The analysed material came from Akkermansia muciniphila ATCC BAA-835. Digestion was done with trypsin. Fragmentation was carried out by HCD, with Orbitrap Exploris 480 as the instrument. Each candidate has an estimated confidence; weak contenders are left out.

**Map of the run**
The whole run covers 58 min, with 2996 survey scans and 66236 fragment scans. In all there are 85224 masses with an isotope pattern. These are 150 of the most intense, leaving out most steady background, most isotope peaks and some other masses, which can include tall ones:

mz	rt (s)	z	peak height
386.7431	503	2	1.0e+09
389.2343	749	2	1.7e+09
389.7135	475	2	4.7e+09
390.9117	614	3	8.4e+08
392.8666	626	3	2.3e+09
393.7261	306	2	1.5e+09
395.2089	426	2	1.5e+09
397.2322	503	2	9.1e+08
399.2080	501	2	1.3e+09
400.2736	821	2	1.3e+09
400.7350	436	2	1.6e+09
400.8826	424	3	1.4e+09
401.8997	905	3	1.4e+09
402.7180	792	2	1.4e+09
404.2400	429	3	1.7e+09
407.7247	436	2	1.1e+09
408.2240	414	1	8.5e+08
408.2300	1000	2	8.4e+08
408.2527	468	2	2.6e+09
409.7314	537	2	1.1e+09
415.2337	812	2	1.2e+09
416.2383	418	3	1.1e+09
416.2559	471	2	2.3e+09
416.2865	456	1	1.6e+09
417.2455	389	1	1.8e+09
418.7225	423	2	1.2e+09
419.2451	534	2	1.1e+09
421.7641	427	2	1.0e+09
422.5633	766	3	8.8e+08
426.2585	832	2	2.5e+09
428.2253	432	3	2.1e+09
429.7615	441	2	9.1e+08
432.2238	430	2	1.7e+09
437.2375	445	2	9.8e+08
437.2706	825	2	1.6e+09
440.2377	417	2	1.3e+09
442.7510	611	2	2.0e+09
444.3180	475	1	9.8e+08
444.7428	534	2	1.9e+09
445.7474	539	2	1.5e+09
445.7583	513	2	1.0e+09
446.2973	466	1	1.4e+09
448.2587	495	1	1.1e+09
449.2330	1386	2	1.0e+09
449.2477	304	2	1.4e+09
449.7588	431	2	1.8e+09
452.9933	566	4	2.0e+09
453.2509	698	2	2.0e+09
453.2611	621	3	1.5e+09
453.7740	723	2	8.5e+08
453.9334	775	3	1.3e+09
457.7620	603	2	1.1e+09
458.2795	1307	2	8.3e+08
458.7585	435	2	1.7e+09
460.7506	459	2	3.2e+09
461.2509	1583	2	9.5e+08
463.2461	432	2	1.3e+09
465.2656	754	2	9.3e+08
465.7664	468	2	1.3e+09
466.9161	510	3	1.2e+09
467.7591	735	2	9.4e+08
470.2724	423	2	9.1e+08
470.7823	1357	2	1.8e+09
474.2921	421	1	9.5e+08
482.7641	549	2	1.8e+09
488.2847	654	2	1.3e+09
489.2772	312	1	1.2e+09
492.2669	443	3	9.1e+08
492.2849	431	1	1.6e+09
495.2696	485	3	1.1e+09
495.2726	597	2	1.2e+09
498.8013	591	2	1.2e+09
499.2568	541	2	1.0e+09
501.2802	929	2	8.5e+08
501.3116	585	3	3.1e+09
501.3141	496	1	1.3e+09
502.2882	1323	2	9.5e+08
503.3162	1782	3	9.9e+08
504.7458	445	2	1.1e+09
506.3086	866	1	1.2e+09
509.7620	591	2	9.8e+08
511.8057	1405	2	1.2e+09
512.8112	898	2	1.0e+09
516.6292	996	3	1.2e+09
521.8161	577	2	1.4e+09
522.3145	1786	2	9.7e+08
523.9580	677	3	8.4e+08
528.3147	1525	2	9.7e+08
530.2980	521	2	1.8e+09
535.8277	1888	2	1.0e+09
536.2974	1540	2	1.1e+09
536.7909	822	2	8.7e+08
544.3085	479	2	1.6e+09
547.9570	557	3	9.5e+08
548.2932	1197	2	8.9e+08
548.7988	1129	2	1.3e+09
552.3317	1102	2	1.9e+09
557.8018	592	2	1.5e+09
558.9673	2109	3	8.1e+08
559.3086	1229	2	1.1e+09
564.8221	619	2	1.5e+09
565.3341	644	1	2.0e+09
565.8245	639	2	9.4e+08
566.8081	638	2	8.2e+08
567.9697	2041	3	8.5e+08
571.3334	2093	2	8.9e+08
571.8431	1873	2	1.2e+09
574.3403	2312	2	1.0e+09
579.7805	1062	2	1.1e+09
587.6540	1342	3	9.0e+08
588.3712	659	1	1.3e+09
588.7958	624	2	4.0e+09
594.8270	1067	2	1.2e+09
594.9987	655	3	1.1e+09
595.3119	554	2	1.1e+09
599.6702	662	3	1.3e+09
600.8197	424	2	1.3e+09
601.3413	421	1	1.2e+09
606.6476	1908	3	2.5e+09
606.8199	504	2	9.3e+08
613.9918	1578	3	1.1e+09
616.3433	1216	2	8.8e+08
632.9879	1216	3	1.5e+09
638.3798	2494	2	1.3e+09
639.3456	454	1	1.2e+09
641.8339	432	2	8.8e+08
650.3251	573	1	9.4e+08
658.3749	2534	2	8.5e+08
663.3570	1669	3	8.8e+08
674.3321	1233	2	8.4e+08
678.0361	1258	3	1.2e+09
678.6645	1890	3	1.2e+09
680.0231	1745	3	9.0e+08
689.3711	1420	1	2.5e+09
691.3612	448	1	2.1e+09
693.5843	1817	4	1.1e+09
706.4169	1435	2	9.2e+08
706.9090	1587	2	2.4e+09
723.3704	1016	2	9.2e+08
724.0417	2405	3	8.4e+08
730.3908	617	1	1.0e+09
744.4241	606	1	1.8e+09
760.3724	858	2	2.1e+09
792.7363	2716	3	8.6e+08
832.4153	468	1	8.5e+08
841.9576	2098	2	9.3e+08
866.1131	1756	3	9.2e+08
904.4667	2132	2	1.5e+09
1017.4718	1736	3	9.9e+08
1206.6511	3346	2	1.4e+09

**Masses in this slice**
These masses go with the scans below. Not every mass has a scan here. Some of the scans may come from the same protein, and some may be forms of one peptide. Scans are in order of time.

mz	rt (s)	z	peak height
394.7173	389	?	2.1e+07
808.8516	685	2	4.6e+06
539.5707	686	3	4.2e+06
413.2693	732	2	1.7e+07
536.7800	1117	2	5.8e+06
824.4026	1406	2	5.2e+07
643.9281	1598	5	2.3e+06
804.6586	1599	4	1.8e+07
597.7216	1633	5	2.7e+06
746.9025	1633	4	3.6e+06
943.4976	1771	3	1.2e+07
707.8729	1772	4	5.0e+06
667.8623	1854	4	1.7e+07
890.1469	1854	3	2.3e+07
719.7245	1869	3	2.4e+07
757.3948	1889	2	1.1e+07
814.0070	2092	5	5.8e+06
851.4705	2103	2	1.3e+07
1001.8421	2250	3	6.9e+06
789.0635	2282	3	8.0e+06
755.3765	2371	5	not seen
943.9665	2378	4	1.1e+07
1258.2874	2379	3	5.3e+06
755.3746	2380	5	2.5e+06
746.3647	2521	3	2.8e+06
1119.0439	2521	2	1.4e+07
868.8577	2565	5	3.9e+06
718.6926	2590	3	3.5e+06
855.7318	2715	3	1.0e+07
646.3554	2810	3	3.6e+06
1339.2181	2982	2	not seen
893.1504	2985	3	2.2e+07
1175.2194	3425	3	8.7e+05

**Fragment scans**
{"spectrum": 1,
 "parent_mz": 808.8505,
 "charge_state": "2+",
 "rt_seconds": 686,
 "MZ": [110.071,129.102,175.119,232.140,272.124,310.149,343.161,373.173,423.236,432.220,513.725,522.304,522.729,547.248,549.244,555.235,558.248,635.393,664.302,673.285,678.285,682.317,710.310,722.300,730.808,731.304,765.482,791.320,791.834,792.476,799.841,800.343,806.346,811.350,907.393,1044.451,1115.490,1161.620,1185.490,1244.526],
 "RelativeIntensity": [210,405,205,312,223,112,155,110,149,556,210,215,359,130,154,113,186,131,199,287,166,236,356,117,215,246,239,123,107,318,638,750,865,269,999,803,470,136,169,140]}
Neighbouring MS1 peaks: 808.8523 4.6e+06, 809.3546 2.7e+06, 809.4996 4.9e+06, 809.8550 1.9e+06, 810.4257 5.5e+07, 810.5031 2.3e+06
Candidates, best first:
1) GVDTEAHTGAMDAEGR (prob. 99%)
Protein: DNA protecting protein DprA (Amuc_0443, B2UNG9)
Annotation:
m/z 110.071: immonium H
m/z 129.102: a2
m/z 175.119: y1
m/z 232.140: y2
m/z 272.124: b3
m/z 310.149: AHT internal
m/z 373.173: b4
m/z 432.220: y4
m/z 513.725: y10-H2O²⁺
m/z 522.729: y10²⁺
m/z 547.248: y5
m/z 549.244: y11-H2O²⁺
m/z 555.235: b6-H2O
m/z 558.248: y11²⁺
m/z 678.285: y6
m/z 682.317: a7
m/z 710.310: b7
m/z 722.300: y14-NH3²⁺
m/z 730.808: y14²⁺
m/z 731.304: y14²⁺+i
m/z 799.841: parent-H2O²⁺
m/z 800.343: parent-NH3²⁺
m/z 806.346: y8
m/z 811.350: b8
m/z 907.393: y9
m/z 1044.451: y10
m/z 1115.490: y11
m/z 1185.490: b12
m/z 1244.526: y12

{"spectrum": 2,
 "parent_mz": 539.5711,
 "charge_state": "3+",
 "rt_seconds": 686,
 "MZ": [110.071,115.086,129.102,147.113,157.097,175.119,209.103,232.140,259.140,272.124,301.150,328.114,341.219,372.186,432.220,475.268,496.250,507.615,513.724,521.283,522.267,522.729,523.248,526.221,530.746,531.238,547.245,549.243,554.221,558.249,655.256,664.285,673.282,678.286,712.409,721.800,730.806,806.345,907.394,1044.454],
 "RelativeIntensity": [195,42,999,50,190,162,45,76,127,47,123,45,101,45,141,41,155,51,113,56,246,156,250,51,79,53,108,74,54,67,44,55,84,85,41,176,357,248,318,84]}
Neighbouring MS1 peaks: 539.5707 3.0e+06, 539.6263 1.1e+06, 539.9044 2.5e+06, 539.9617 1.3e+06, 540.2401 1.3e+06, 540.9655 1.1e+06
The same neutral mass as scan 1, in a different charge state and at about the same time. Recurring here: scan 1's y5, y6, y8, y9, y10, y10²⁺, y11²⁺ and y14²⁺.
Candidates, best first:
1) GVDTEAHTGAMDAEGR (prob. 99%)
Protein: DNA protecting protein DprA (Amuc_0443, B2UNG9)
Annotation:
m/z 110.071: immonium H
m/z 129.102: a2
m/z 157.097: b2
m/z 175.119: y1
m/z 209.103: AH internal
m/z 232.140: y2
m/z 272.124: b3
m/z 432.220: y4
m/z 513.724: y10-H2O²⁺
m/z 522.729: y10²⁺
m/z 547.245: y5
m/z 549.243: y11-H2O²⁺
m/z 558.249: y11²⁺
m/z 664.285: y13-H2O²⁺
m/z 678.286: y6
m/z 721.800: b15²⁺
m/z 730.806: y14²⁺
m/z 806.345: y8
m/z 907.394: y9
m/z 1044.454: y10

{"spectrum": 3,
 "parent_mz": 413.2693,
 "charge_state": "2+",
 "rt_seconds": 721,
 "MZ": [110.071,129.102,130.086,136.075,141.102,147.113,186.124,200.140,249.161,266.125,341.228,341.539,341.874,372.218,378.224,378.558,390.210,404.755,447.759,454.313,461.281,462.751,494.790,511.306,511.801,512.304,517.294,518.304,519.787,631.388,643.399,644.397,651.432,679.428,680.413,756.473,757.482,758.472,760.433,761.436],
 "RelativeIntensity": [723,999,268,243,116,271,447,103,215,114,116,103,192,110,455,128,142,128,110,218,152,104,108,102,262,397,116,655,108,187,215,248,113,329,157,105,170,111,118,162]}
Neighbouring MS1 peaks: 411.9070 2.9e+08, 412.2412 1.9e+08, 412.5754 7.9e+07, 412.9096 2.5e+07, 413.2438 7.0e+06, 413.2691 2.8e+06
Candidates, best first: no confident match

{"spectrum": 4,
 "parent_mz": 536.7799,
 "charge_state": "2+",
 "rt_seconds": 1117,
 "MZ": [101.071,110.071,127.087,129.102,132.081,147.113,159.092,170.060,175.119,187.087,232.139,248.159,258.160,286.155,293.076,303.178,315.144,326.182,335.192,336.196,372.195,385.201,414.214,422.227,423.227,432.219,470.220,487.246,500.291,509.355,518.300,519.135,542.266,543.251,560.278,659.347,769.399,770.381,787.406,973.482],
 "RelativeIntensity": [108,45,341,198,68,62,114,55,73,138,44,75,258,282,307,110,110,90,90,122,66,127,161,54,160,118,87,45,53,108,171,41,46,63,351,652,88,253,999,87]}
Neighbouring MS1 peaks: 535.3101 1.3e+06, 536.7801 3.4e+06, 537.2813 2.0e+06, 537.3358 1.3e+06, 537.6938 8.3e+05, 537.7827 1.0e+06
Candidates, best first:
1) VWQVQEAGR (prob. 99%)
Protein: Aldose 1-epimerase (Amuc_1309, B2URP8)
Annotation:
m/z 101.071: immonium Q
m/z 159.092: immonium W
m/z 175.119: y1
m/z 232.139: y2
m/z 258.160: a2
m/z 286.155: b2
m/z 303.178: y3
m/z 315.144: WQ internal
m/z 385.201: y7-H2O²⁺
m/z 414.214: b3
m/z 432.219: y4
m/z 487.246: y8²⁺
m/z 542.266: y5-H2O
m/z 543.251: y5-NH3
m/z 560.278: y5
m/z 659.347: y6
m/z 769.399: y7-H2O
m/z 770.381: b6
m/z 787.406: y7
m/z 973.482: y8

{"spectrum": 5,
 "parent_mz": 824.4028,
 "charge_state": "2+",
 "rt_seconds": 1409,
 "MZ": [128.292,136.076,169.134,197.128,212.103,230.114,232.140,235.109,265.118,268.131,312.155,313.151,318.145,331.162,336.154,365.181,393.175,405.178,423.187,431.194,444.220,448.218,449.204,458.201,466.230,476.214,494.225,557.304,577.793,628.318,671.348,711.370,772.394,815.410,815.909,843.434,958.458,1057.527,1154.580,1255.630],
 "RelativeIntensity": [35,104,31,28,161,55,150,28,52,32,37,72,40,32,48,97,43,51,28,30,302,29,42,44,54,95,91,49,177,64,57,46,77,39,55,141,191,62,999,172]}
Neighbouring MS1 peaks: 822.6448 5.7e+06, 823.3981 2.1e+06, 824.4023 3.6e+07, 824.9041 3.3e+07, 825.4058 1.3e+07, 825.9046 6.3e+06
Candidates, best first:
1) ASAYTPVDATNIPDGR (prob. 99%)
Protein: Aldose 1-epimerase (Amuc_1309, B2URP8)
Annotation:
m/z 136.076: immonium Y
m/z 169.134: PV-CO internal
m/z 197.128: PV internal
m/z 212.103: b3-H2O
m/z 230.114: b3
m/z 232.140: y2
m/z 235.109: AY internal
m/z 265.118: YT internal
m/z 312.155: PVD internal
m/z 318.145: AYT-H2O internal
m/z 336.154: AYT internal
m/z 365.181: a4
m/z 393.175: b4
m/z 423.187: SAYT internal
m/z 444.220: y4
m/z 466.230: a5
m/z 476.214: b5-H2O
m/z 494.225: b5
m/z 557.304: y5
m/z 577.793: y11²⁺
m/z 628.318: y12²⁺
m/z 671.348: y6
m/z 772.394: y7
m/z 843.434: y8
m/z 958.458: y9
m/z 1057.527: y10
m/z 1154.580: y11
m/z 1255.630: y12

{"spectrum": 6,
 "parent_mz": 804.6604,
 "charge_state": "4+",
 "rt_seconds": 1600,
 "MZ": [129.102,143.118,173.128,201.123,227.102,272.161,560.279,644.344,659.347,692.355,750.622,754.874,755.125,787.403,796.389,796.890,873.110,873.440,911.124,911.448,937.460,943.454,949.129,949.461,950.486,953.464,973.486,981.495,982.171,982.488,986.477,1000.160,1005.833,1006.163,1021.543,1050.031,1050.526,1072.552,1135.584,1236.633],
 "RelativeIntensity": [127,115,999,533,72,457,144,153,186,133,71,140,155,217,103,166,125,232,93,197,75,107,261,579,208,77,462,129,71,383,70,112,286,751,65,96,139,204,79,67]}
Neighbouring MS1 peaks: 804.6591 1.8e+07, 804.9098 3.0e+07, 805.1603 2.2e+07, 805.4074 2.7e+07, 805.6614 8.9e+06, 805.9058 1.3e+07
Compared with scan 4, the neutral mass is about 2143.07 Da heavier. Recurring here: that scan's y5, y6, y7 and y8.
Candidates, best first:
1) TVAVNNGPNHLHGGIQGFDSKVWQVQEAGR (prob. 90%)
Protein: Aldose 1-epimerase (Amuc_1309, B2URP8)
Annotation:
m/z 173.128: a2
m/z 201.123: b2
m/z 272.161: b3
m/z 560.279: y5
m/z 644.344: y11²⁺
m/z 659.347: y6
m/z 787.403: y7
m/z 873.110: y24³⁺
m/z 873.440: y24³⁺+i
m/z 911.124: y25³⁺
m/z 949.129: y26³⁺
m/z 949.461: y26³⁺+i
m/z 973.486: y8
m/z 981.495: y18²⁺
m/z 986.477: b10-H2O
m/z 1005.833: y28³⁺
m/z 1006.163: y28³⁺+i
m/z 1050.031: y19²⁺
m/z 1050.526: y19²⁺+i
m/z 1072.552: y9
m/z 1236.633: b12-H2O

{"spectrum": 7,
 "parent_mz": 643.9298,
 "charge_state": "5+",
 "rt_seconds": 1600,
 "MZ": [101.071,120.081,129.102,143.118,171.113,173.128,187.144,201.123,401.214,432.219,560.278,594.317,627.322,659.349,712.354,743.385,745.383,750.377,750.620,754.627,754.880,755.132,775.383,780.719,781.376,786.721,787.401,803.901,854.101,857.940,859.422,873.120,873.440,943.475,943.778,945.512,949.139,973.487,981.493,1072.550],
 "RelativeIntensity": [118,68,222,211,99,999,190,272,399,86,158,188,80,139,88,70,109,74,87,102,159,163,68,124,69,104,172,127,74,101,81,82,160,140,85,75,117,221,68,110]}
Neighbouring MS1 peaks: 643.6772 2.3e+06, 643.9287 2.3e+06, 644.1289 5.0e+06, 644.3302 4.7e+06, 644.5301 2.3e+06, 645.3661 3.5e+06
Same neutral mass as scan 6, at another charge and at about the same time. The peaks in common include that scan's y5, y6, y7, y8, y9, y18²⁺, y24³⁺ and y26³⁺.
Candidates, best first:
1) TVAVNNGPNHLHGGIQGFDSKVWQVQEAGR (prob. 90%)
Protein: Aldose 1-epimerase (Amuc_1309, B2URP8)
Annotation:
m/z 101.071: immonium Q
m/z 120.081: immonium F
m/z 143.118: VA-CO internal
m/z 171.113: VA internal
m/z 173.128: a2
m/z 201.123: b2
m/z 432.219: y4
m/z 560.278: y5
m/z 659.349: y6
m/z 775.383: y13²⁺
m/z 787.401: y7
m/z 803.901: y14²⁺
m/z 854.101: y23³⁺
m/z 859.422: y15-NH3²⁺
m/z 873.120: y24³⁺
m/z 949.139: y26³⁺
m/z 973.487: y8
m/z 981.493: y18²⁺
m/z 1072.550: y9

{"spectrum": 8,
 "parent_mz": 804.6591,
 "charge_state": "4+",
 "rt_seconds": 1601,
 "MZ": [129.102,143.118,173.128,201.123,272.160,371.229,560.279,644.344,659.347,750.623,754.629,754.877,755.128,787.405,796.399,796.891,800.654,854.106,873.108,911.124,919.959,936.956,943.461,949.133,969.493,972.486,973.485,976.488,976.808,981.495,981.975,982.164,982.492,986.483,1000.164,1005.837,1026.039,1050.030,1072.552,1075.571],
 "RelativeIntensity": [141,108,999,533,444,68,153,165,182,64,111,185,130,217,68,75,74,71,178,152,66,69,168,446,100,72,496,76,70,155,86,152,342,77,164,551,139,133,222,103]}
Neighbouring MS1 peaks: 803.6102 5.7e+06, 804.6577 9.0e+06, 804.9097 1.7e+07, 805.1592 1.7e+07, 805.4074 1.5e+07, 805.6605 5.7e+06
Same precursor as scan 6 and at about the same time. The peaks in common include scan 6's y9, y11²⁺, y18²⁺, y19²⁺, y24³⁺, y25³⁺, y26³⁺ and y28³⁺.
Candidates, best first:
1) TVAVNNGPNHLHGGIQGFDSKVWQVQEAGR (prob. 90%)
Protein: Aldose 1-epimerase (Amuc_1309, B2URP8)
Annotation:
m/z 173.128: a2
m/z 201.123: b2
m/z 272.160: b3
m/z 371.229: b4
m/z 560.279: y5
m/z 644.344: y11²⁺
m/z 659.347: y6
m/z 754.629: y28⁴⁺
m/z 754.877: y28⁴⁺+i
m/z 755.128: y28⁴⁺+2i
m/z 787.405: y7
m/z 854.106: y23³⁺
m/z 873.108: y24³⁺
m/z 911.124: y25³⁺
m/z 949.133: y26³⁺
m/z 972.486: y18-H2O²⁺
m/z 973.485: y8
m/z 981.495: y18²⁺
m/z 982.164: y27³⁺
m/z 982.492: y27³⁺+i
m/z 986.483: b10-H2O
m/z 1005.837: y28³⁺
m/z 1050.030: y19²⁺
m/z 1072.552: y9

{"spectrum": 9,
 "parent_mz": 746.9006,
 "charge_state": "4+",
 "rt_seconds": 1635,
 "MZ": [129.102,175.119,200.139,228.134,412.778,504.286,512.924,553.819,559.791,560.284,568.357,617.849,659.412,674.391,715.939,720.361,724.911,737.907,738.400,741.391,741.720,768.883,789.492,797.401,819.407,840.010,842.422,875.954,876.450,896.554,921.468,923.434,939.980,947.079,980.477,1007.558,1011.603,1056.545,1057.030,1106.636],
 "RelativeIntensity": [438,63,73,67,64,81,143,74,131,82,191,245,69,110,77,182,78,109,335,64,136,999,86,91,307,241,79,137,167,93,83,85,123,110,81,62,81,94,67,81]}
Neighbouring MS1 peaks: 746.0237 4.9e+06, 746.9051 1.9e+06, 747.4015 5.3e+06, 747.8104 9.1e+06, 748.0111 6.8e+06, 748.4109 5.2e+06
Candidates, best first:
1) TKTLQHQGLVQITPGYTPPEFYPGRR (prob. 90%)
Protein: Serine/threonine protein kinase (Amuc_1994, B2UP34)
Annotation:
m/z 175.119: y1
m/z 200.139: VQ-CO internal
m/z 228.134: VQ internal
m/z 504.286: b9²⁺
m/z 512.924: y13³⁺
m/z 553.819: b10²⁺
m/z 559.791: y9²⁺
m/z 617.849: b11²⁺
m/z 674.391: b12²⁺
m/z 720.361: y12²⁺
m/z 724.911: b13²⁺
m/z 768.883: y13²⁺
m/z 819.407: y14²⁺
m/z 875.954: y15²⁺
m/z 876.450: y15²⁺+i
m/z 939.980: y16²⁺
m/z 1007.558: b9
m/z 1106.636: b10

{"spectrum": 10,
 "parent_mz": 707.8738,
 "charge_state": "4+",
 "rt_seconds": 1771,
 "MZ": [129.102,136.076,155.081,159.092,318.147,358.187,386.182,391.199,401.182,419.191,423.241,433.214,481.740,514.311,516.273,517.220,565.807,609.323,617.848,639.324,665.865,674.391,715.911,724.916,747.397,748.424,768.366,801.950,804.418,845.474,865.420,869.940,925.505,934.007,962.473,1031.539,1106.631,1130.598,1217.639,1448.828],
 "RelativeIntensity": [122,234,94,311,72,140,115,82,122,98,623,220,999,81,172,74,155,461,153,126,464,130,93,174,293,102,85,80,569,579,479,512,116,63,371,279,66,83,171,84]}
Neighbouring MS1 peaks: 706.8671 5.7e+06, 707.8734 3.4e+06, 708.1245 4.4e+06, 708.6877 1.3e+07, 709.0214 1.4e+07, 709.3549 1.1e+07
Relative to scan 9, the neutral mass is about 156.11 Da lighter. The peaks in common include that scan's b10, b11²⁺, b12²⁺ and b13²⁺. Shifted by that mass, divided by the ion's charge: that scan's y9²⁺ to 481.740 (y8²⁺ here).
Candidates, best first:
1) TKTLQHQGLVQITPGYTPPEFYPGR (prob. 90%)
Protein: Serine/threonine protein kinase (Amuc_1994, B2UP34)
Annotation:
m/z 136.076: immonium Y
m/z 155.081: PG internal
m/z 318.147: PGY internal
m/z 419.191: TPGY internal
m/z 433.214: y7²⁺
m/z 481.740: y8²⁺
m/z 617.848: b11²⁺
m/z 639.324: y5
m/z 674.391: b12²⁺
m/z 715.911: b13-H2O²⁺
m/z 724.916: b13²⁺
m/z 768.366: y6
m/z 801.950: b15²⁺
m/z 865.420: y7
m/z 934.007: b17²⁺
m/z 962.473: y8
m/z 1106.631: b10
m/z 1448.828: b13
Looks chimeric with: AGAWMNYLSVGEPPHGGKPR/3 at m/z 708.69, with b4 386.182, y5 514.311, b5 517.220, y7 748.424, y8 845.474, y10 1031.539, y12 1217.639

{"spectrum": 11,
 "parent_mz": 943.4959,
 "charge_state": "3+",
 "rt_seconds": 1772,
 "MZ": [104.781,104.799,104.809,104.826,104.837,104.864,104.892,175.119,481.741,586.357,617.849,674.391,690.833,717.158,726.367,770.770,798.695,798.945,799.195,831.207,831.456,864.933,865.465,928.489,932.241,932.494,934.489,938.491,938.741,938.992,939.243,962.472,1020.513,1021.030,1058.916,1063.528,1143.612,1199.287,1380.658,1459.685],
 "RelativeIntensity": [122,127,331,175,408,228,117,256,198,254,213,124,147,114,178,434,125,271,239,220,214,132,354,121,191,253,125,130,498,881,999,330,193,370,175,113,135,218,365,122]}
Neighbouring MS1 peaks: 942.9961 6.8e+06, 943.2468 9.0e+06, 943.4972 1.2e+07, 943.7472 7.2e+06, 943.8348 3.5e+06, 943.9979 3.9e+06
Same neutral mass as scan 10, in a different charge state and at about the same time. Shared peaks include scan 10's b11²⁺, b12²⁺, y8 and y8²⁺.
Candidates, best first:
1) TKTLQHQGLVQITPGYTPPEFYPGR (prob. 90%)
Protein: Serine/threonine protein kinase (Amuc_1994, B2UP34)
Annotation:
m/z 175.119: y1
m/z 481.741: y8²⁺
m/z 617.849: b11²⁺
m/z 674.391: b12²⁺
m/z 690.833: y12²⁺
m/z 962.472: y8
m/z 1063.528: y9
m/z 1380.658: y12

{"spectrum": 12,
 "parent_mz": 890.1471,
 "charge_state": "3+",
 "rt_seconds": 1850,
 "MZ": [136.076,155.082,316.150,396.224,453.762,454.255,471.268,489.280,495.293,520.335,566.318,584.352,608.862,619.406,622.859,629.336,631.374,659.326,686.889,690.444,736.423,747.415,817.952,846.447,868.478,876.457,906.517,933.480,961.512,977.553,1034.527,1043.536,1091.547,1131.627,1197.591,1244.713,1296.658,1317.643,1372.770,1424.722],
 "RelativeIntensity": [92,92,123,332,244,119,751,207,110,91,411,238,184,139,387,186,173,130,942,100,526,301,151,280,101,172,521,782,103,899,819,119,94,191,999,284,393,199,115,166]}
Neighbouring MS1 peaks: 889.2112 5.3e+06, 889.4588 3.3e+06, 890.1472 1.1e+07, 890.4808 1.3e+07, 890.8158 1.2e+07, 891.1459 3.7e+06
Candidates, best first:
1) HRLIVATDAPGLQVYTGEYLPQAR (prob. 99%)
Protein: Aldose 1-epimerase (Amuc_1309, B2URP8)
Annotation:
m/z 136.076: immonium Y
m/z 155.082: PG internal
m/z 396.224: PGLQ internal
m/z 453.762: b8²⁺
m/z 471.268: y4
m/z 489.280: b9²⁺
m/z 495.293: PGLQV internal
m/z 520.335: b4
m/z 566.318: b11²⁺
m/z 584.352: y5
m/z 619.406: b5
m/z 622.859: b12²⁺
m/z 686.889: b13²⁺
m/z 690.444: b6
m/z 736.423: b14²⁺
m/z 747.415: y6
m/z 817.952: b15²⁺
m/z 846.447: y15²⁺
m/z 868.478: b16²⁺
m/z 876.457: y7
m/z 906.517: b8
m/z 933.480: y8
m/z 961.512: b18²⁺
m/z 977.553: b9
m/z 1034.527: y9
m/z 1131.627: b11
m/z 1197.591: y10
m/z 1244.713: b12
m/z 1296.658: y11
m/z 1372.770: b13
m/z 1424.722: y12
Looks chimeric with: TVDFPEGYEIPSGVNR/2 at m/z 890.43, with b3 316.150, y6 629.336, y10 1091.547, y12 1317.643

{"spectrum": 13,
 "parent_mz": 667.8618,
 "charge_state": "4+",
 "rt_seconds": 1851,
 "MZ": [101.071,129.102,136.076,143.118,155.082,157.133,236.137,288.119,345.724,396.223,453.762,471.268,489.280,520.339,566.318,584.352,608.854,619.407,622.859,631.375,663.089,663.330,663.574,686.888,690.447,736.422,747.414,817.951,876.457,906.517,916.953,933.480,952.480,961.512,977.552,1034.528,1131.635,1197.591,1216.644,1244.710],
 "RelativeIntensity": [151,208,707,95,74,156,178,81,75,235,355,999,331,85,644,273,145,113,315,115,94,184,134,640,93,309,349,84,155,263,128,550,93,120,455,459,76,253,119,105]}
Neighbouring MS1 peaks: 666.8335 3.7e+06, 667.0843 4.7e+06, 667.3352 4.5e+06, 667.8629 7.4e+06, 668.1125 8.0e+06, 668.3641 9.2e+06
The same neutral mass as scan 12, at another charge and at about the same time. Shared peaks include that scan's b18²⁺, y4, y5, y6, y7, y8, y9 and y10.
Candidates, best first:
1) HRLIVATDAPGLQVYTGEYLPQAR (prob. 99%)
Protein: Aldose 1-epimerase (Amuc_1309, B2URP8)
Annotation:
m/z 101.071: immonium Q
m/z 136.076: immonium Y
m/z 155.082: PG internal
m/z 236.137: y4²⁺
m/z 288.119: ATD internal
m/z 345.724: b6²⁺
m/z 396.223: PGLQ internal
m/z 453.762: b8²⁺
m/z 471.268: y4
m/z 489.280: b9²⁺
m/z 520.339: b4
m/z 566.318: b11²⁺
m/z 584.352: y5
m/z 619.407: b5
m/z 622.859: b12²⁺
m/z 686.888: b13²⁺
m/z 690.447: b6
m/z 736.422: b14²⁺
m/z 747.414: y6
m/z 817.951: b15²⁺
m/z 876.457: y7
m/z 906.517: b8
m/z 933.480: y8
m/z 961.512: b18²⁺
m/z 977.552: b9
m/z 1034.528: y9
m/z 1131.635: b11
m/z 1197.591: y10
m/z 1244.710: b12

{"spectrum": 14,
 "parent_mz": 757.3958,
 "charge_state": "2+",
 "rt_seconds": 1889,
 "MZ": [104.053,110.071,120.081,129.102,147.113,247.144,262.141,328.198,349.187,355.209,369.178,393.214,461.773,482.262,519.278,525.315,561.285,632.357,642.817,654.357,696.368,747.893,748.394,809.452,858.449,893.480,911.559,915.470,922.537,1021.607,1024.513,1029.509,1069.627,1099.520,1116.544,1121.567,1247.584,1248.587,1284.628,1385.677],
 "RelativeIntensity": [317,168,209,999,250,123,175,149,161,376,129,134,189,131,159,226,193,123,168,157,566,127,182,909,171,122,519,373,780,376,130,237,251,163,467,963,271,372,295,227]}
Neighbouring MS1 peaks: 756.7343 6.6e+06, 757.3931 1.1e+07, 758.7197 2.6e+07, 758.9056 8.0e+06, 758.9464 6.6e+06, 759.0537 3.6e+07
Candidates, best first:
1) KTYPMNFLSGIDK (prob. 90%)
Protein: Serine/threonine protein kinase (Amuc_1994, B2UP34)
Annotation:
m/z 104.053: immonium M
m/z 120.081: immonium F
m/z 129.102: y1-H2O
m/z 147.113: y1
m/z 262.141: y2
m/z 393.214: b3
m/z 519.278: y5
m/z 561.285: y10²⁺
m/z 632.357: y6
m/z 642.817: y11²⁺
m/z 893.480: y8
m/z 1024.513: y9
m/z 1121.567: y10
m/z 1284.628: y11
m/z 1385.677: y12
Looks chimeric with: KAQPGDVILVMSNGGFEGIHAK/3 at m/z 756.73, with b3 328.198, y3 355.209, y5 525.315, y6 654.357, b7 696.368, b8 809.452, y8 858.449, y9 915.470, b9 922.537, b10 1021.607, y10 1029.509, y11 1116.544, y12 1247.584

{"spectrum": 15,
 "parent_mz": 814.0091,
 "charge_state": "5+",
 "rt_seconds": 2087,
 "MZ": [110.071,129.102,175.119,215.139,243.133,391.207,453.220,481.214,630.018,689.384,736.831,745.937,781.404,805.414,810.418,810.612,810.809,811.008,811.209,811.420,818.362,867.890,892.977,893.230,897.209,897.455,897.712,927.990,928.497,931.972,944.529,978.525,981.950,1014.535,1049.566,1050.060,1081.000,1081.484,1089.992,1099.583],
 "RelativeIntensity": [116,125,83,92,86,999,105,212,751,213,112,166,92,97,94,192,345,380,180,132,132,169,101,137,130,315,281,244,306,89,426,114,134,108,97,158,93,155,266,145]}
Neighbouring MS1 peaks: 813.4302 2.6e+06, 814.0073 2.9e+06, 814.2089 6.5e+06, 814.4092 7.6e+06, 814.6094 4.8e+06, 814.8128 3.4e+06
Candidates, best first:
1) NSAAHPDTAAGLDHNYVLDSEPGDKIAAILLDPESRHR (prob. 90%)
Protein: Aldose 1-epimerase (Amuc_1309, B2URP8)
Annotation:
m/z 110.071: immonium H
m/z 175.119: y1
m/z 391.207: y6²⁺
m/z 453.220: a5
m/z 481.214: b5
m/z 630.018: y17³⁺
m/z 689.384: y12²⁺
m/z 736.831: b15²⁺
m/z 745.937: y13²⁺
m/z 781.404: y6
m/z 810.612: parent-NH3⁵⁺
m/z 810.809: parent-NH3⁵⁺+i
m/z 811.008: parent-NH3⁵⁺+2i
m/z 811.209: parent-NH3⁵⁺+3i
m/z 818.362: b16²⁺
m/z 867.890: b17²⁺
m/z 944.529: y17²⁺
m/z 981.950: b19²⁺
m/z 1081.000: b21-H2O²⁺
m/z 1081.484: b21-NH3²⁺
m/z 1089.992: b21²⁺

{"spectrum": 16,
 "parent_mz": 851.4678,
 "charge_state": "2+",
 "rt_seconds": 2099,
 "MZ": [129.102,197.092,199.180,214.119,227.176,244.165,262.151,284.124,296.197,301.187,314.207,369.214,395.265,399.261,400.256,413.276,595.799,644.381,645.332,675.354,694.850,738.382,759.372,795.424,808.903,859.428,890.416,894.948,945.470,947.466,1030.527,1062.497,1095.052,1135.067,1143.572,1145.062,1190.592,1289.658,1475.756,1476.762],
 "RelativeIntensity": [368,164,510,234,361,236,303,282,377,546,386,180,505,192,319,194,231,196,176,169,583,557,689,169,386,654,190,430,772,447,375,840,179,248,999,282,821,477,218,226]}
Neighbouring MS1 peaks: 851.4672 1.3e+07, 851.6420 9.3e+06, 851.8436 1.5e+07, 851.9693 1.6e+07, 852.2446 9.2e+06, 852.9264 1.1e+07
Candidates, best first:
1) IISVVKDGMDMIVGPK (prob. 99%)
Protein: Aldose 1-epimerase (Amuc_1309, B2URP8)
Annotation:
m/z 129.102: y1-H2O
m/z 199.180: a2
m/z 227.176: b2
m/z 244.165: y2
m/z 296.197: b3-H2O
m/z 301.187: y3
m/z 314.207: b3
m/z 395.265: b4-H2O
m/z 399.261: ISVV internal
m/z 400.256: y4
m/z 413.276: b4
m/z 595.799: y11²⁺
m/z 644.381: y6
m/z 645.332: y12²⁺
m/z 738.382: y14²⁺
m/z 947.466: y9
m/z 1062.497: y10
m/z 1190.592: y11
m/z 1289.658: y12
m/z 1475.756: y14
m/z 1476.762: y14+i

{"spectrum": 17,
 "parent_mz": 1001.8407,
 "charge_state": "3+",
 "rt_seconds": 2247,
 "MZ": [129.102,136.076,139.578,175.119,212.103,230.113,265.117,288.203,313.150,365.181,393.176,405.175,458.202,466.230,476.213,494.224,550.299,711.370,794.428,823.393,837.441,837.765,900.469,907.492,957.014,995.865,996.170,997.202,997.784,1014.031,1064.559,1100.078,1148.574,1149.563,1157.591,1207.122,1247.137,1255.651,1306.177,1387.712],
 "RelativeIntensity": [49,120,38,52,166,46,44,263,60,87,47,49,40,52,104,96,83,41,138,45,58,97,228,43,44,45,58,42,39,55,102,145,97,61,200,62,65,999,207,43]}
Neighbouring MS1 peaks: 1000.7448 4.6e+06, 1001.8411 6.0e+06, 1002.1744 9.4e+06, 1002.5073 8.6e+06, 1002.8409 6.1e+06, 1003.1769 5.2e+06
Relative to scan 5, the neutral mass is about 1355.71 Da heavier. Shared peaks include that scan's b3, b4 and b5. Moved by the same mass, divided by the ion's charge: scan 5's y11²⁺ to 1255.651 (y23²⁺ here), y12²⁺ to 1306.177 (y24²⁺ here).
Candidates, best first:
1) ASAYTPVDATNIPDGRILPVEGTDFDLR (prob. 99%)
Protein: Aldose 1-epimerase (Amuc_1309, B2URP8)
Annotation:
m/z 136.076: immonium Y
m/z 175.119: y1
m/z 212.103: b3-H2O
m/z 230.113: b3
m/z 265.117: YT internal
m/z 288.203: y2
m/z 365.181: a4
m/z 393.176: b4
m/z 466.230: a5
m/z 476.213: b5-H2O
m/z 494.224: b5
m/z 550.299: y4
m/z 794.428: y14²⁺
m/z 823.393: y7
m/z 900.469: y16²⁺
m/z 957.014: y17²⁺
m/z 996.170: parent-NH3³⁺
m/z 1014.031: y18²⁺
m/z 1064.559: y19²⁺
m/z 1100.078: y20²⁺
m/z 1148.574: y10
m/z 1157.591: y21²⁺
m/z 1207.122: y22²⁺
m/z 1247.137: y23-NH3²⁺
m/z 1255.651: y23²⁺
m/z 1306.177: y24²⁺
m/z 1387.712: y25²⁺

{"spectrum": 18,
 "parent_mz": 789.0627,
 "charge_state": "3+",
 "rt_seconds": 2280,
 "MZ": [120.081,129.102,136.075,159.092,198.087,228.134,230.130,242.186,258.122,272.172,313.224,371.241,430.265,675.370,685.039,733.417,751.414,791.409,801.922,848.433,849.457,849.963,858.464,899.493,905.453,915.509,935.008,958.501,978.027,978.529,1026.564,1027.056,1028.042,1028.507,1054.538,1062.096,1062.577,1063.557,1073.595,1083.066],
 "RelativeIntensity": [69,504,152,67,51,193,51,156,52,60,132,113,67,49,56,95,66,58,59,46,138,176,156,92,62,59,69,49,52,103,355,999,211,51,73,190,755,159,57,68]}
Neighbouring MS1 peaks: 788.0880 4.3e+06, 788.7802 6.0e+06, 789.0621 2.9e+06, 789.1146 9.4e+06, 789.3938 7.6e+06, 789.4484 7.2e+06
Candidates, best first:
1) AWNDYINAMAAAGTLQAGGVSRK (prob. 60%)
Protein: Serine/threonine protein kinase (Amuc_1994, B2UP34), if the peptide is right
Annotation:
m/z 129.102: y1-H2O
m/z 136.075: immonium Y
m/z 159.092: immonium W
m/z 230.130: a2
m/z 258.122: b2
m/z 801.922: y17²⁺
m/z 849.457: y18-H2O²⁺
m/z 849.963: y18-NH3²⁺
m/z 858.464: y18²⁺
m/z 1054.538: y21²⁺
m/z 1073.595: y11

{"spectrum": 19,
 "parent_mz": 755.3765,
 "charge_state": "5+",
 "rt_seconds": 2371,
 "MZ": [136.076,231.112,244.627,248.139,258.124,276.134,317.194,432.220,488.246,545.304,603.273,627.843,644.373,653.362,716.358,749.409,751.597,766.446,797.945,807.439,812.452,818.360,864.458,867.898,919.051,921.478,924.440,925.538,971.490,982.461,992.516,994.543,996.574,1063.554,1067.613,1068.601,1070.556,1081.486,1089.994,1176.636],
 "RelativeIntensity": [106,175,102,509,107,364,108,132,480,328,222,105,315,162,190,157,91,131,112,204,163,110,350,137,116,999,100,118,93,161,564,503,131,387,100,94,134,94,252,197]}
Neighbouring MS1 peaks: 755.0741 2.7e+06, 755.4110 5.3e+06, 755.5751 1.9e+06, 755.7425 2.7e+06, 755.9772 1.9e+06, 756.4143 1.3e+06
Compared with scan 15, this peptide measures about 293.16 Da lighter. The peaks in common include scan 15's b16²⁺, b17²⁺ and b21²⁺. Moved by the same mass, divided by the ion's charge: that scan's y6 to 488.246 (y4 here), y6²⁺ to 244.627 (y4²⁺ here), y17²⁺ to 797.945 (y15²⁺ here).
Candidates, best first:
1) NSAAHPDTAAGLDHNYVLDSEPGDKIAAILLDPESR (prob. 60%)
Protein: Aldose 1-epimerase (Amuc_1309, B2URP8), if the peptide is right
Annotation:
m/z 136.076: immonium Y
m/z 244.627: y4²⁺
m/z 488.246: y4
m/z 603.273: y5
m/z 716.358: y6
m/z 749.409: y14²⁺
m/z 797.945: y15²⁺
m/z 818.360: b16²⁺
m/z 867.898: b17²⁺
m/z 924.440: b18²⁺
m/z 1081.486: b21-NH3²⁺
m/z 1089.994: b21²⁺

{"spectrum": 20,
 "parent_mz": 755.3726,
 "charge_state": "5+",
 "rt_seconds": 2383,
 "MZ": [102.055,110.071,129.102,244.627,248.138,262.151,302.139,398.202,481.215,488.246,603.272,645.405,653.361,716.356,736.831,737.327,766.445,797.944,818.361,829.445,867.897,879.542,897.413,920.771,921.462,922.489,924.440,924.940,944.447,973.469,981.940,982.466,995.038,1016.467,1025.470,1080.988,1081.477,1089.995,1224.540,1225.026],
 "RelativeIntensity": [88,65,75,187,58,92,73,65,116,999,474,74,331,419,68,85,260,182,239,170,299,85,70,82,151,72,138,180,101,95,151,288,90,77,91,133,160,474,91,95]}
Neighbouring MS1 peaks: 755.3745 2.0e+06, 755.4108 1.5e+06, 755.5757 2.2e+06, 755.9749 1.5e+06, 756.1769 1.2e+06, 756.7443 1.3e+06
Relative to scan 15, the neutral mass is about 293.18 Da lighter. The peaks in common include scan 15's b5, b15²⁺, b16²⁺, b17²⁺ and b21²⁺. Moved by the same mass, divided by the ion's charge: that scan's y17²⁺ to 797.944 (y15²⁺ here).
Candidates, best first:
1) NSAAHPDTAAGLDHNYVLDSEPGDKIAAILLDPESR (prob. 90%)
Protein: Aldose 1-epimerase (Amuc_1309, B2URP8)
Annotation:
m/z 102.055: immonium E
m/z 110.071: immonium H
m/z 244.627: y4²⁺
m/z 262.151: y2
m/z 302.139: y5²⁺
m/z 398.202: PGDK internal
m/z 481.215: b5
m/z 488.246: y4
m/z 603.272: y5
m/z 716.356: y6
m/z 736.831: b15²⁺
m/z 737.327: b15²⁺+i
m/z 797.944: y15²⁺
m/z 818.361: b16²⁺
m/z 829.445: y7
m/z 867.897: b17²⁺
m/z 920.771: b27³⁺
m/z 924.440: b18²⁺
m/z 924.940: b18²⁺+i
m/z 944.447: b28³⁺
m/z 1016.467: b20-H2O²⁺
m/z 1025.470: b20²⁺
m/z 1080.988: b21-H2O²⁺
m/z 1081.477: b21-NH3²⁺
m/z 1089.995: b21²⁺
m/z 1224.540: b24²⁺

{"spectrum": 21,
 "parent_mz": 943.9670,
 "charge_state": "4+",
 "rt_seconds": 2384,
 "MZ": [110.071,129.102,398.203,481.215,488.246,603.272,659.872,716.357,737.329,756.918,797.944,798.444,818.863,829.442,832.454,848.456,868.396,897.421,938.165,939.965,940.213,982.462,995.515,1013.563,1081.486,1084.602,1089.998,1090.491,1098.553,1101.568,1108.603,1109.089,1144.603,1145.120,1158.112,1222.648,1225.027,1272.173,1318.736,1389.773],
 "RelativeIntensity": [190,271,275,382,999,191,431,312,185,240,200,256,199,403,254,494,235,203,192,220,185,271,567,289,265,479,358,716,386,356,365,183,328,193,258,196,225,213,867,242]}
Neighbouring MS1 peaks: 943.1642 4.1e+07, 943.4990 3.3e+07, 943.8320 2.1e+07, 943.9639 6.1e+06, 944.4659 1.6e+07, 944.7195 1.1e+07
Same neutral mass as scan 20, in a different charge state and at about the same time. Shared peaks include scan 20's b5, b21²⁺, y4, y5, y6, y7 and y15²⁺.
Candidates, best first:
1) NSAAHPDTAAGLDHNYVLDSEPGDKIAAILLDPESR (prob. 60%)
Protein: Aldose 1-epimerase (Amuc_1309, B2URP8), if the peptide is right
Annotation:
m/z 110.071: immonium H
m/z 398.203: PGDK internal
m/z 481.215: b5
m/z 488.246: y4
m/z 603.272: y5
m/z 716.357: y6
m/z 797.944: y15²⁺
m/z 798.444: y15²⁺+i
m/z 829.442: y7
m/z 1013.563: y9
m/z 1084.602: y10
m/z 1089.998: b21²⁺
m/z 1090.491: b21²⁺+i
Looks chimeric with: AGTVTEEKKPVTTVAPLLYDLTSLQR/3 at m/z 944.19, with y7 832.454, y8 995.515, y9 1108.603, y11 1318.736, y12 1389.773

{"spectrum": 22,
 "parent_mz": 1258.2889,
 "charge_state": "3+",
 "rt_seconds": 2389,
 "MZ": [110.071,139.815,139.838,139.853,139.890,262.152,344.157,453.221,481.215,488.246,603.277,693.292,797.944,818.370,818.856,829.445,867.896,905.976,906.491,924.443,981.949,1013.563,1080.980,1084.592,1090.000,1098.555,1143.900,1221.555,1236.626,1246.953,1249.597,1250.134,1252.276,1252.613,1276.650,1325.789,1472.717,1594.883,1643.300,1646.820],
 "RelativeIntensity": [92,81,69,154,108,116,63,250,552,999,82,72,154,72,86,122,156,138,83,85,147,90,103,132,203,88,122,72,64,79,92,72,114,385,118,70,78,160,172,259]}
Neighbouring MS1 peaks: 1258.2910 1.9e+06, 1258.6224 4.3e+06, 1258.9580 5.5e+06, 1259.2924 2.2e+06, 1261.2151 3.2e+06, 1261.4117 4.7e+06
The same neutral mass as scan 20, in a different charge state and at about the same time. The peaks in common include that scan's b17²⁺, b18²⁺, b21²⁺, y2, y4, y5, y7 and y15²⁺.
Candidates, best first:
1) NSAAHPDTAAGLDHNYVLDSEPGDKIAAILLDPESR (prob. 90%)
Protein: Aldose 1-epimerase (Amuc_1309, B2URP8)
Annotation:
m/z 110.071: immonium H
m/z 262.152: y2
m/z 344.157: b4
m/z 453.221: a5
m/z 481.215: b5
m/z 488.246: y4
m/z 603.277: y5
m/z 693.292: b7
m/z 797.944: y15²⁺
m/z 818.370: b16²⁺
m/z 829.445: y7
m/z 867.896: b17²⁺
m/z 905.976: y17²⁺
m/z 924.443: b18²⁺
m/z 981.949: b19²⁺
m/z 1013.563: y9
m/z 1080.980: b21-H2O²⁺
m/z 1084.592: y10
m/z 1090.000: b21²⁺
m/z 1221.555: b13
m/z 1252.276: parent-H2O³⁺
m/z 1252.613: parent-NH3³⁺
m/z 1276.650: y23²⁺
m/z 1325.789: y12
m/z 1472.717: b29²⁺
m/z 1594.883: y15
m/z 1643.300: b32²⁺
m/z 1646.820: y31²⁺

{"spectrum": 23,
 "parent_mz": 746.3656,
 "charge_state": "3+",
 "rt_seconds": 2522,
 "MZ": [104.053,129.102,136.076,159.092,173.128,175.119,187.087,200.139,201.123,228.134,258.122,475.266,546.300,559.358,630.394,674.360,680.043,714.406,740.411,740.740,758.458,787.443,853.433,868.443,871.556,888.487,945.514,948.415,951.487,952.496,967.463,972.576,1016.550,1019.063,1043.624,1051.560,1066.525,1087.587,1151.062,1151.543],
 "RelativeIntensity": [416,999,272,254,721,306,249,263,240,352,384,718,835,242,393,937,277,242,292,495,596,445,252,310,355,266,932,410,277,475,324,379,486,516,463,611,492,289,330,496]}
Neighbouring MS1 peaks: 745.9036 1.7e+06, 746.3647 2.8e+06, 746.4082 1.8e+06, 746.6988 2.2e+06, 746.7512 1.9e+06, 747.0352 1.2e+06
Candidates, best first:
1) AWNDYINAMAAAGTLQAGGVSR (prob. 99%)
Protein: Serine/threonine protein kinase (Amuc_1994, B2UP34)
Annotation:
m/z 104.053: immonium M
m/z 136.076: immonium Y
m/z 159.092: immonium W
m/z 175.119: y1
m/z 258.122: b2
m/z 475.266: y5
m/z 546.300: y6
m/z 674.360: y7
m/z 787.443: y8
m/z 888.487: y9
m/z 945.514: y10
m/z 948.415: b8
m/z 1016.550: y11
m/z 1087.587: y12

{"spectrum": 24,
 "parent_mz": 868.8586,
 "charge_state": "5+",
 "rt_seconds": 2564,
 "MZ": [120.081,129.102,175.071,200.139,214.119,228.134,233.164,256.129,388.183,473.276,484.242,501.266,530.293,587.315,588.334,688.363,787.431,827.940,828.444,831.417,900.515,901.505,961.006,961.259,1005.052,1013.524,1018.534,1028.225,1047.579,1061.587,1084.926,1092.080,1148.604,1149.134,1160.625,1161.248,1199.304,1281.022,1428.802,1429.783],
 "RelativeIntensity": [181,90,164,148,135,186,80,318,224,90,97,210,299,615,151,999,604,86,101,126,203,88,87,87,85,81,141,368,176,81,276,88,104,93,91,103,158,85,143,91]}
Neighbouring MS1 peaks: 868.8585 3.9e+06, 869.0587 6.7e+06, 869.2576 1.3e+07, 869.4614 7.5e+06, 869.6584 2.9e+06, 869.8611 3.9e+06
Candidates, best first: unidentified

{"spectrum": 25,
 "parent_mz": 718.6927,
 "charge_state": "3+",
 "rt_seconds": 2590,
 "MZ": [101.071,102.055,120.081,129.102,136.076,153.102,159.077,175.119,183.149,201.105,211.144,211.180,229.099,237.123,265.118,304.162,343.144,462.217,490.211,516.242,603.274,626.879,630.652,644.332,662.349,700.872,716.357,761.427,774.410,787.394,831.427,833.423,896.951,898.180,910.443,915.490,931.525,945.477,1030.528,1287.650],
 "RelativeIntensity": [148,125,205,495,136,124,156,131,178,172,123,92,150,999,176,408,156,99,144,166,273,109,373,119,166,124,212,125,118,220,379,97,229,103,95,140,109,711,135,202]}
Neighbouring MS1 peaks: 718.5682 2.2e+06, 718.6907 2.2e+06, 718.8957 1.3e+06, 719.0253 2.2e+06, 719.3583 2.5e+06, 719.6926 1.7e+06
Candidates, best first:
1) TYPMNFLSGIDKALSPDER (prob. 99%)
Protein: Serine/threonine protein kinase (Amuc_1994, B2UP34)
Annotation:
m/z 102.055: immonium E
m/z 120.081: immonium F
m/z 136.076: immonium Y
m/z 175.119: y1
m/z 201.105: PM-CO internal
m/z 229.099: PM internal
m/z 237.123: a2
m/z 265.118: b2
m/z 304.162: y2
m/z 343.144: PMN internal
m/z 490.211: PMNF internal
m/z 516.242: y4
m/z 603.274: y5
m/z 630.652: y17³⁺
m/z 644.332: y12²⁺
m/z 700.872: y13²⁺
m/z 716.357: y6
m/z 774.410: y14²⁺
m/z 787.394: y7
m/z 831.427: y15²⁺
m/z 896.951: y16²⁺
m/z 915.490: y8
m/z 945.477: y17²⁺
m/z 1287.650: y12

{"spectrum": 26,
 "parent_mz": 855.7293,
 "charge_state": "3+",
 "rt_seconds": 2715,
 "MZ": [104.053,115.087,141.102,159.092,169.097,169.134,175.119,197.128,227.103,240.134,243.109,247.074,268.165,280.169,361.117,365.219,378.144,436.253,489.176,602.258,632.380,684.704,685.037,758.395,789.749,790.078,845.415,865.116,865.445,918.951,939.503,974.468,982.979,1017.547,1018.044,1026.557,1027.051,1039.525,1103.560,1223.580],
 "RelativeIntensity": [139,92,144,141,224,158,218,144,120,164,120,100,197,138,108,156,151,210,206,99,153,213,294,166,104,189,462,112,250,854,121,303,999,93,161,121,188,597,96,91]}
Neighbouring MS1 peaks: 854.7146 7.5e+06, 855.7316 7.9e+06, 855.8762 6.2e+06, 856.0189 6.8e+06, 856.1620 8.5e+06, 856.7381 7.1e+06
Candidates, best first: no confident match

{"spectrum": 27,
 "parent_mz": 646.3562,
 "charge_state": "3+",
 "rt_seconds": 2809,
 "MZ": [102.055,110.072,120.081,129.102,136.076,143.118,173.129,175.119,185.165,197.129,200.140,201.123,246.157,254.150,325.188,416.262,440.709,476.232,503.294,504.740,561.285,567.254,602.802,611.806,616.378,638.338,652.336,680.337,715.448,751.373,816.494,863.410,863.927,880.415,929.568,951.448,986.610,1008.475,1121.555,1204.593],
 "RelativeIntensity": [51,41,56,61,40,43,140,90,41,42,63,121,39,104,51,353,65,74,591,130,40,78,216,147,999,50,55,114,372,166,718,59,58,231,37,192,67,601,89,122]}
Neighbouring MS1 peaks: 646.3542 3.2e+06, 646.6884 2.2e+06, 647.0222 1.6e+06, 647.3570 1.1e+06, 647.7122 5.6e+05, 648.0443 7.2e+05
Candidates, best first:
1) NISHDLAEAGITVISGLAR (prob. 99%)
Protein: DNA protecting protein DprA (Amuc_0443, B2UNG9)
Annotation:
m/z 102.055: immonium E
m/z 110.072: immonium H
m/z 173.129: IS-CO internal
m/z 175.119: y1
m/z 200.140: a2
m/z 201.123: IS internal
m/z 246.157: y2
m/z 416.262: y4
m/z 440.709: b8²⁺
m/z 476.232: b9²⁺
m/z 503.294: y5
m/z 504.740: b10²⁺
m/z 561.285: b11²⁺
m/z 567.254: b5
m/z 602.802: b12-H2O²⁺
m/z 611.806: b12²⁺
m/z 616.378: y6
m/z 652.336: b13-H2O²⁺
m/z 680.337: b6
m/z 715.448: y7
m/z 751.373: b7
m/z 816.494: y8
m/z 880.415: b8
m/z 929.568: y9
m/z 951.448: b9
m/z 986.610: y10
m/z 1008.475: b10
m/z 1121.555: b11
m/z 1204.593: b12-H2O

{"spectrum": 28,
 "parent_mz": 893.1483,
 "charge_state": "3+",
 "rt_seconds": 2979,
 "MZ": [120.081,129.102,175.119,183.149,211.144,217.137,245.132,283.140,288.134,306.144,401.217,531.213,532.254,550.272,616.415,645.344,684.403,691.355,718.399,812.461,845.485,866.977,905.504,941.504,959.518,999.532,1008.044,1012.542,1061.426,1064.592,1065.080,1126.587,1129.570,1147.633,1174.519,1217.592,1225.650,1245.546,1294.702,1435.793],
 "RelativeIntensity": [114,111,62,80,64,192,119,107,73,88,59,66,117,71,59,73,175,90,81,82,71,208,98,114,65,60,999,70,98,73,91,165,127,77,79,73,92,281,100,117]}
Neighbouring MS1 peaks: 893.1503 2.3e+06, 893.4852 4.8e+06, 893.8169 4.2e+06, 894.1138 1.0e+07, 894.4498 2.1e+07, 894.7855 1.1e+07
Candidates, best first:
1) MIFGTLPGGAPVELFELSSDKLTVR (prob. 90%)
Protein: Aldose 1-epimerase (Amuc_1309, B2URP8)
Annotation:
m/z 120.081: immonium F
m/z 175.119: y1
m/z 183.149: LP-CO internal
m/z 211.144: LP internal
m/z 217.137: a2
m/z 245.132: b2
m/z 283.140: PGGA internal
m/z 288.134: FGT-H2O internal
m/z 306.144: FGT internal
m/z 532.254: b5-H2O
m/z 550.272: b5
m/z 616.415: y5
m/z 645.344: b6-H2O
m/z 866.977: y15²⁺
m/z 905.504: y8
m/z 959.518: y18²⁺
m/z 999.532: y19-NH3²⁺
m/z 1008.044: y19²⁺
m/z 1064.592: y20²⁺
m/z 1147.633: y10
m/z 1294.702: y11
Looks chimeric with: ECRNWWDALAPIVNAEQPDLIAR/3 at m/z 894.12, with y6 684.403, y7 812.461, y8 941.504, y9 1012.542, b8 1061.426, y10 1126.587, y11 1225.650, b10 1245.546, y13 1435.793

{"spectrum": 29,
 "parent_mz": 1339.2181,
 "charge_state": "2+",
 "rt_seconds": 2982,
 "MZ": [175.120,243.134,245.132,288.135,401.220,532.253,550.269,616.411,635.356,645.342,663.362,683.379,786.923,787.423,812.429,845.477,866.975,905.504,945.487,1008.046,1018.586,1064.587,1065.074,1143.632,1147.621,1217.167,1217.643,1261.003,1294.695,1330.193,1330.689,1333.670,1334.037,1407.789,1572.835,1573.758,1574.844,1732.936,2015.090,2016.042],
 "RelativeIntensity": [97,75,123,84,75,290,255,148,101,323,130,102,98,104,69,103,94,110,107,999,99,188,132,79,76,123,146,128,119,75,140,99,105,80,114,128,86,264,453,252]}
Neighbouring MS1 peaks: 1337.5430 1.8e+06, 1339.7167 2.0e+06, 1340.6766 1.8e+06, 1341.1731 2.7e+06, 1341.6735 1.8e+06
The same neutral mass as scan 28, at another charge and at about the same time. The peaks in common include scan 28's y1, y5, y8, y10, y11, y15²⁺, y19²⁺ and y20²⁺.
Candidates, best first:
1) MIFGTLPGGAPVELFELSSDKLTVR (prob. 99%)
Protein: Aldose 1-epimerase (Amuc_1309, B2URP8)
Annotation:
m/z 175.120: y1
m/z 243.134: EL internal
m/z 245.132: b2
m/z 532.253: b5-H2O
m/z 550.269: b5
m/z 616.411: y5
m/z 635.356: a6
m/z 645.342: b6-H2O
m/z 663.362: b6
m/z 866.975: y15²⁺
m/z 905.504: y8
m/z 945.487: b10
m/z 1008.046: y19²⁺
m/z 1018.586: y9
m/z 1064.587: y20²⁺
m/z 1143.632: y22²⁺
m/z 1147.621: y10
m/z 1217.167: y23²⁺
m/z 1294.695: y11
m/z 1330.193: parent-H2O²⁺
m/z 1330.689: parent-NH3²⁺
m/z 1407.789: y12
m/z 1732.936: y15
m/z 2015.090: y19

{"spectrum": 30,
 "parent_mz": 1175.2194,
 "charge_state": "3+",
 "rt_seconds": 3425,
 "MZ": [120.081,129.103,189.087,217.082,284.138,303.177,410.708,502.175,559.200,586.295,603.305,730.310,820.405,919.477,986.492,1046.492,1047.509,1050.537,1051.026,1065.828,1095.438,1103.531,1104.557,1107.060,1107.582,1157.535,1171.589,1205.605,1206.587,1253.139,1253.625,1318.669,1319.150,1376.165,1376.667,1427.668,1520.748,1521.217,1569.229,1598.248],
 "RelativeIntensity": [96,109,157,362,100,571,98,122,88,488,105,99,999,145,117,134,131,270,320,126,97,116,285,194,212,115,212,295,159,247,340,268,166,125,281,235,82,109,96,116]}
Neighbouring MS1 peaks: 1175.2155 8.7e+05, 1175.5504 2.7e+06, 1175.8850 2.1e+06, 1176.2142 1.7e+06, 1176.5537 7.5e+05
Candidates, best first:
1) SEIGPWCDMYELGATFYELLTGQVPHPADQR (prob. 99%)
Protein: Serine/threonine protein kinase (Amuc_1994, B2UP34)
Annotation:
m/z 120.081: immonium F
m/z 189.087: a2
m/z 217.082: b2
m/z 284.138: PW internal
m/z 303.177: y2
m/z 410.708: y7²⁺
m/z 502.175: PWCD internal
m/z 586.295: y5
m/z 603.305: y11²⁺
m/z 820.405: y7
m/z 919.477: y8
m/z 986.492: y17²⁺
m/z 1050.537: y19²⁺
m/z 1104.557: y10
m/z 1107.060: y20²⁺
m/z 1171.589: y21²⁺
m/z 1205.605: y11
m/z 1253.139: y22²⁺
m/z 1318.669: y12
m/z 1376.165: y24²⁺
m/z 1376.667: y24²⁺+i
m/z 1427.668: y25²⁺
m/z 1569.229: y27²⁺

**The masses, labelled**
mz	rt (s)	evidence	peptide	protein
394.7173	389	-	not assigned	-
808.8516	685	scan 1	GVDTEAHTGAMDAEGR	DNA protecting protein DprA (B2UNG9)
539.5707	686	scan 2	GVDTEAHTGAMDAEGR	DNA protecting protein DprA (B2UNG9)
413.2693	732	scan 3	not assigned	-
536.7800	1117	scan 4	VWQVQEAGR	Aldose 1-epimerase (B2URP8)
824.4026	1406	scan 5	ASAYTPVDATNIPDGR	Aldose 1-epimerase (B2URP8)
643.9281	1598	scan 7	TVAVNNGPNHLHGGIQGFDSKVWQVQEAGR	Aldose 1-epimerase (B2URP8)
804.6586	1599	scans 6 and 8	TVAVNNGPNHLHGGIQGFDSKVWQVQEAGR	Aldose 1-epimerase (B2URP8)
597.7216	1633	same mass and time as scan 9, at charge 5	TKTLQHQGLVQITPGYTPPEFYPGRR	Serine/threonine protein kinase (B2UP34)
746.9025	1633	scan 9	TKTLQHQGLVQITPGYTPPEFYPGRR	Serine/threonine protein kinase (B2UP34)
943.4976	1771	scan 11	TKTLQHQGLVQITPGYTPPEFYPGR	Serine/threonine protein kinase (B2UP34)
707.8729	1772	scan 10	TKTLQHQGLVQITPGYTPPEFYPGR	Serine/threonine protein kinase (B2UP34)
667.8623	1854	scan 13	HRLIVATDAPGLQVYTGEYLPQAR	Aldose 1-epimerase (B2URP8)
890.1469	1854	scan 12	HRLIVATDAPGLQVYTGEYLPQAR	Aldose 1-epimerase (B2URP8)
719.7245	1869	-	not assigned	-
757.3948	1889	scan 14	KTYPMNFLSGIDK	Serine/threonine protein kinase (B2UP34)
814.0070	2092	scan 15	NSAAHPDTAAGLDHNYVLDSEPGDKIAAILLDPESRHR	Aldose 1-epimerase (B2URP8)
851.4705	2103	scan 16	IISVVKDGMDMIVGPK	Aldose 1-epimerase (B2URP8)
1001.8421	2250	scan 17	ASAYTPVDATNIPDGRILPVEGTDFDLR	Aldose 1-epimerase (B2URP8)
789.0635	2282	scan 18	AWNDYINAMAAAGTLQAGGVSRK (uncertain)	Serine/threonine protein kinase (B2UP34), if the peptide is right
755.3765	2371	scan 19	NSAAHPDTAAGLDHNYVLDSEPGDKIAAILLDPESR (uncertain)	Aldose 1-epimerase (B2URP8), if the peptide is right
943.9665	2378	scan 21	NSAAHPDTAAGLDHNYVLDSEPGDKIAAILLDPESR (uncertain)	Aldose 1-epimerase (B2URP8), if the peptide is right
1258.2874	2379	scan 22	NSAAHPDTAAGLDHNYVLDSEPGDKIAAILLDPESR	Aldose 1-epimerase (B2URP8)
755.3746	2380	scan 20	NSAAHPDTAAGLDHNYVLDSEPGDKIAAILLDPESR	Aldose 1-epimerase (B2URP8)
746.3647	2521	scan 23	AWNDYINAMAAAGTLQAGGVSR	Serine/threonine protein kinase (B2UP34)
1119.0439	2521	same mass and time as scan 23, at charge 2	AWNDYINAMAAAGTLQAGGVSR	Serine/threonine protein kinase (B2UP34)
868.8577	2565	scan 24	not assigned	-
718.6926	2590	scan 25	TYPMNFLSGIDKALSPDER	Serine/threonine protein kinase (B2UP34)
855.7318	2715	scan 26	not assigned	-
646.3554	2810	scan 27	NISHDLAEAGITVISGLAR	DNA protecting protein DprA (B2UNG9)
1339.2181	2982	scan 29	MIFGTLPGGAPVELFELSSDKLTVR	Aldose 1-epimerase (B2URP8)
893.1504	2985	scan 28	MIFGTLPGGAPVELFELSSDKLTVR	Aldose 1-epimerase (B2URP8)
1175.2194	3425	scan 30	SEIGPWCDMYELGATFYELLTGQVPHPADQR	Serine/threonine protein kinase (B2UP34)

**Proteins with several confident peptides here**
- Scans 1, 2 and 27: 2 peptides of DNA protecting protein DprA (Amuc_0443, B2UNG9). These scans cover residues 134-168 of its 375 residues.
- Scans 4, 5, 6, 7, 8, 12, 13, 15, 16, 17, 20, 22, 28 and 29: 9 peptides of Aldose 1-epimerase (Amuc_1309, B2URP8). These scans cover residues 1-25, 33-48, 84-113, 185-212 and 221-280 of its 319 residues. Scans 19 and 21 may belong here too.
- Scans 9, 10, 11, 14, 23, 25 and 30: 6 peptides of Serine/threonine protein kinase (Amuc_1994, B2UP34). These scans cover residues 190-246, 263-282 and 290-311 of its 349 residues. Scan 18 may belong here too.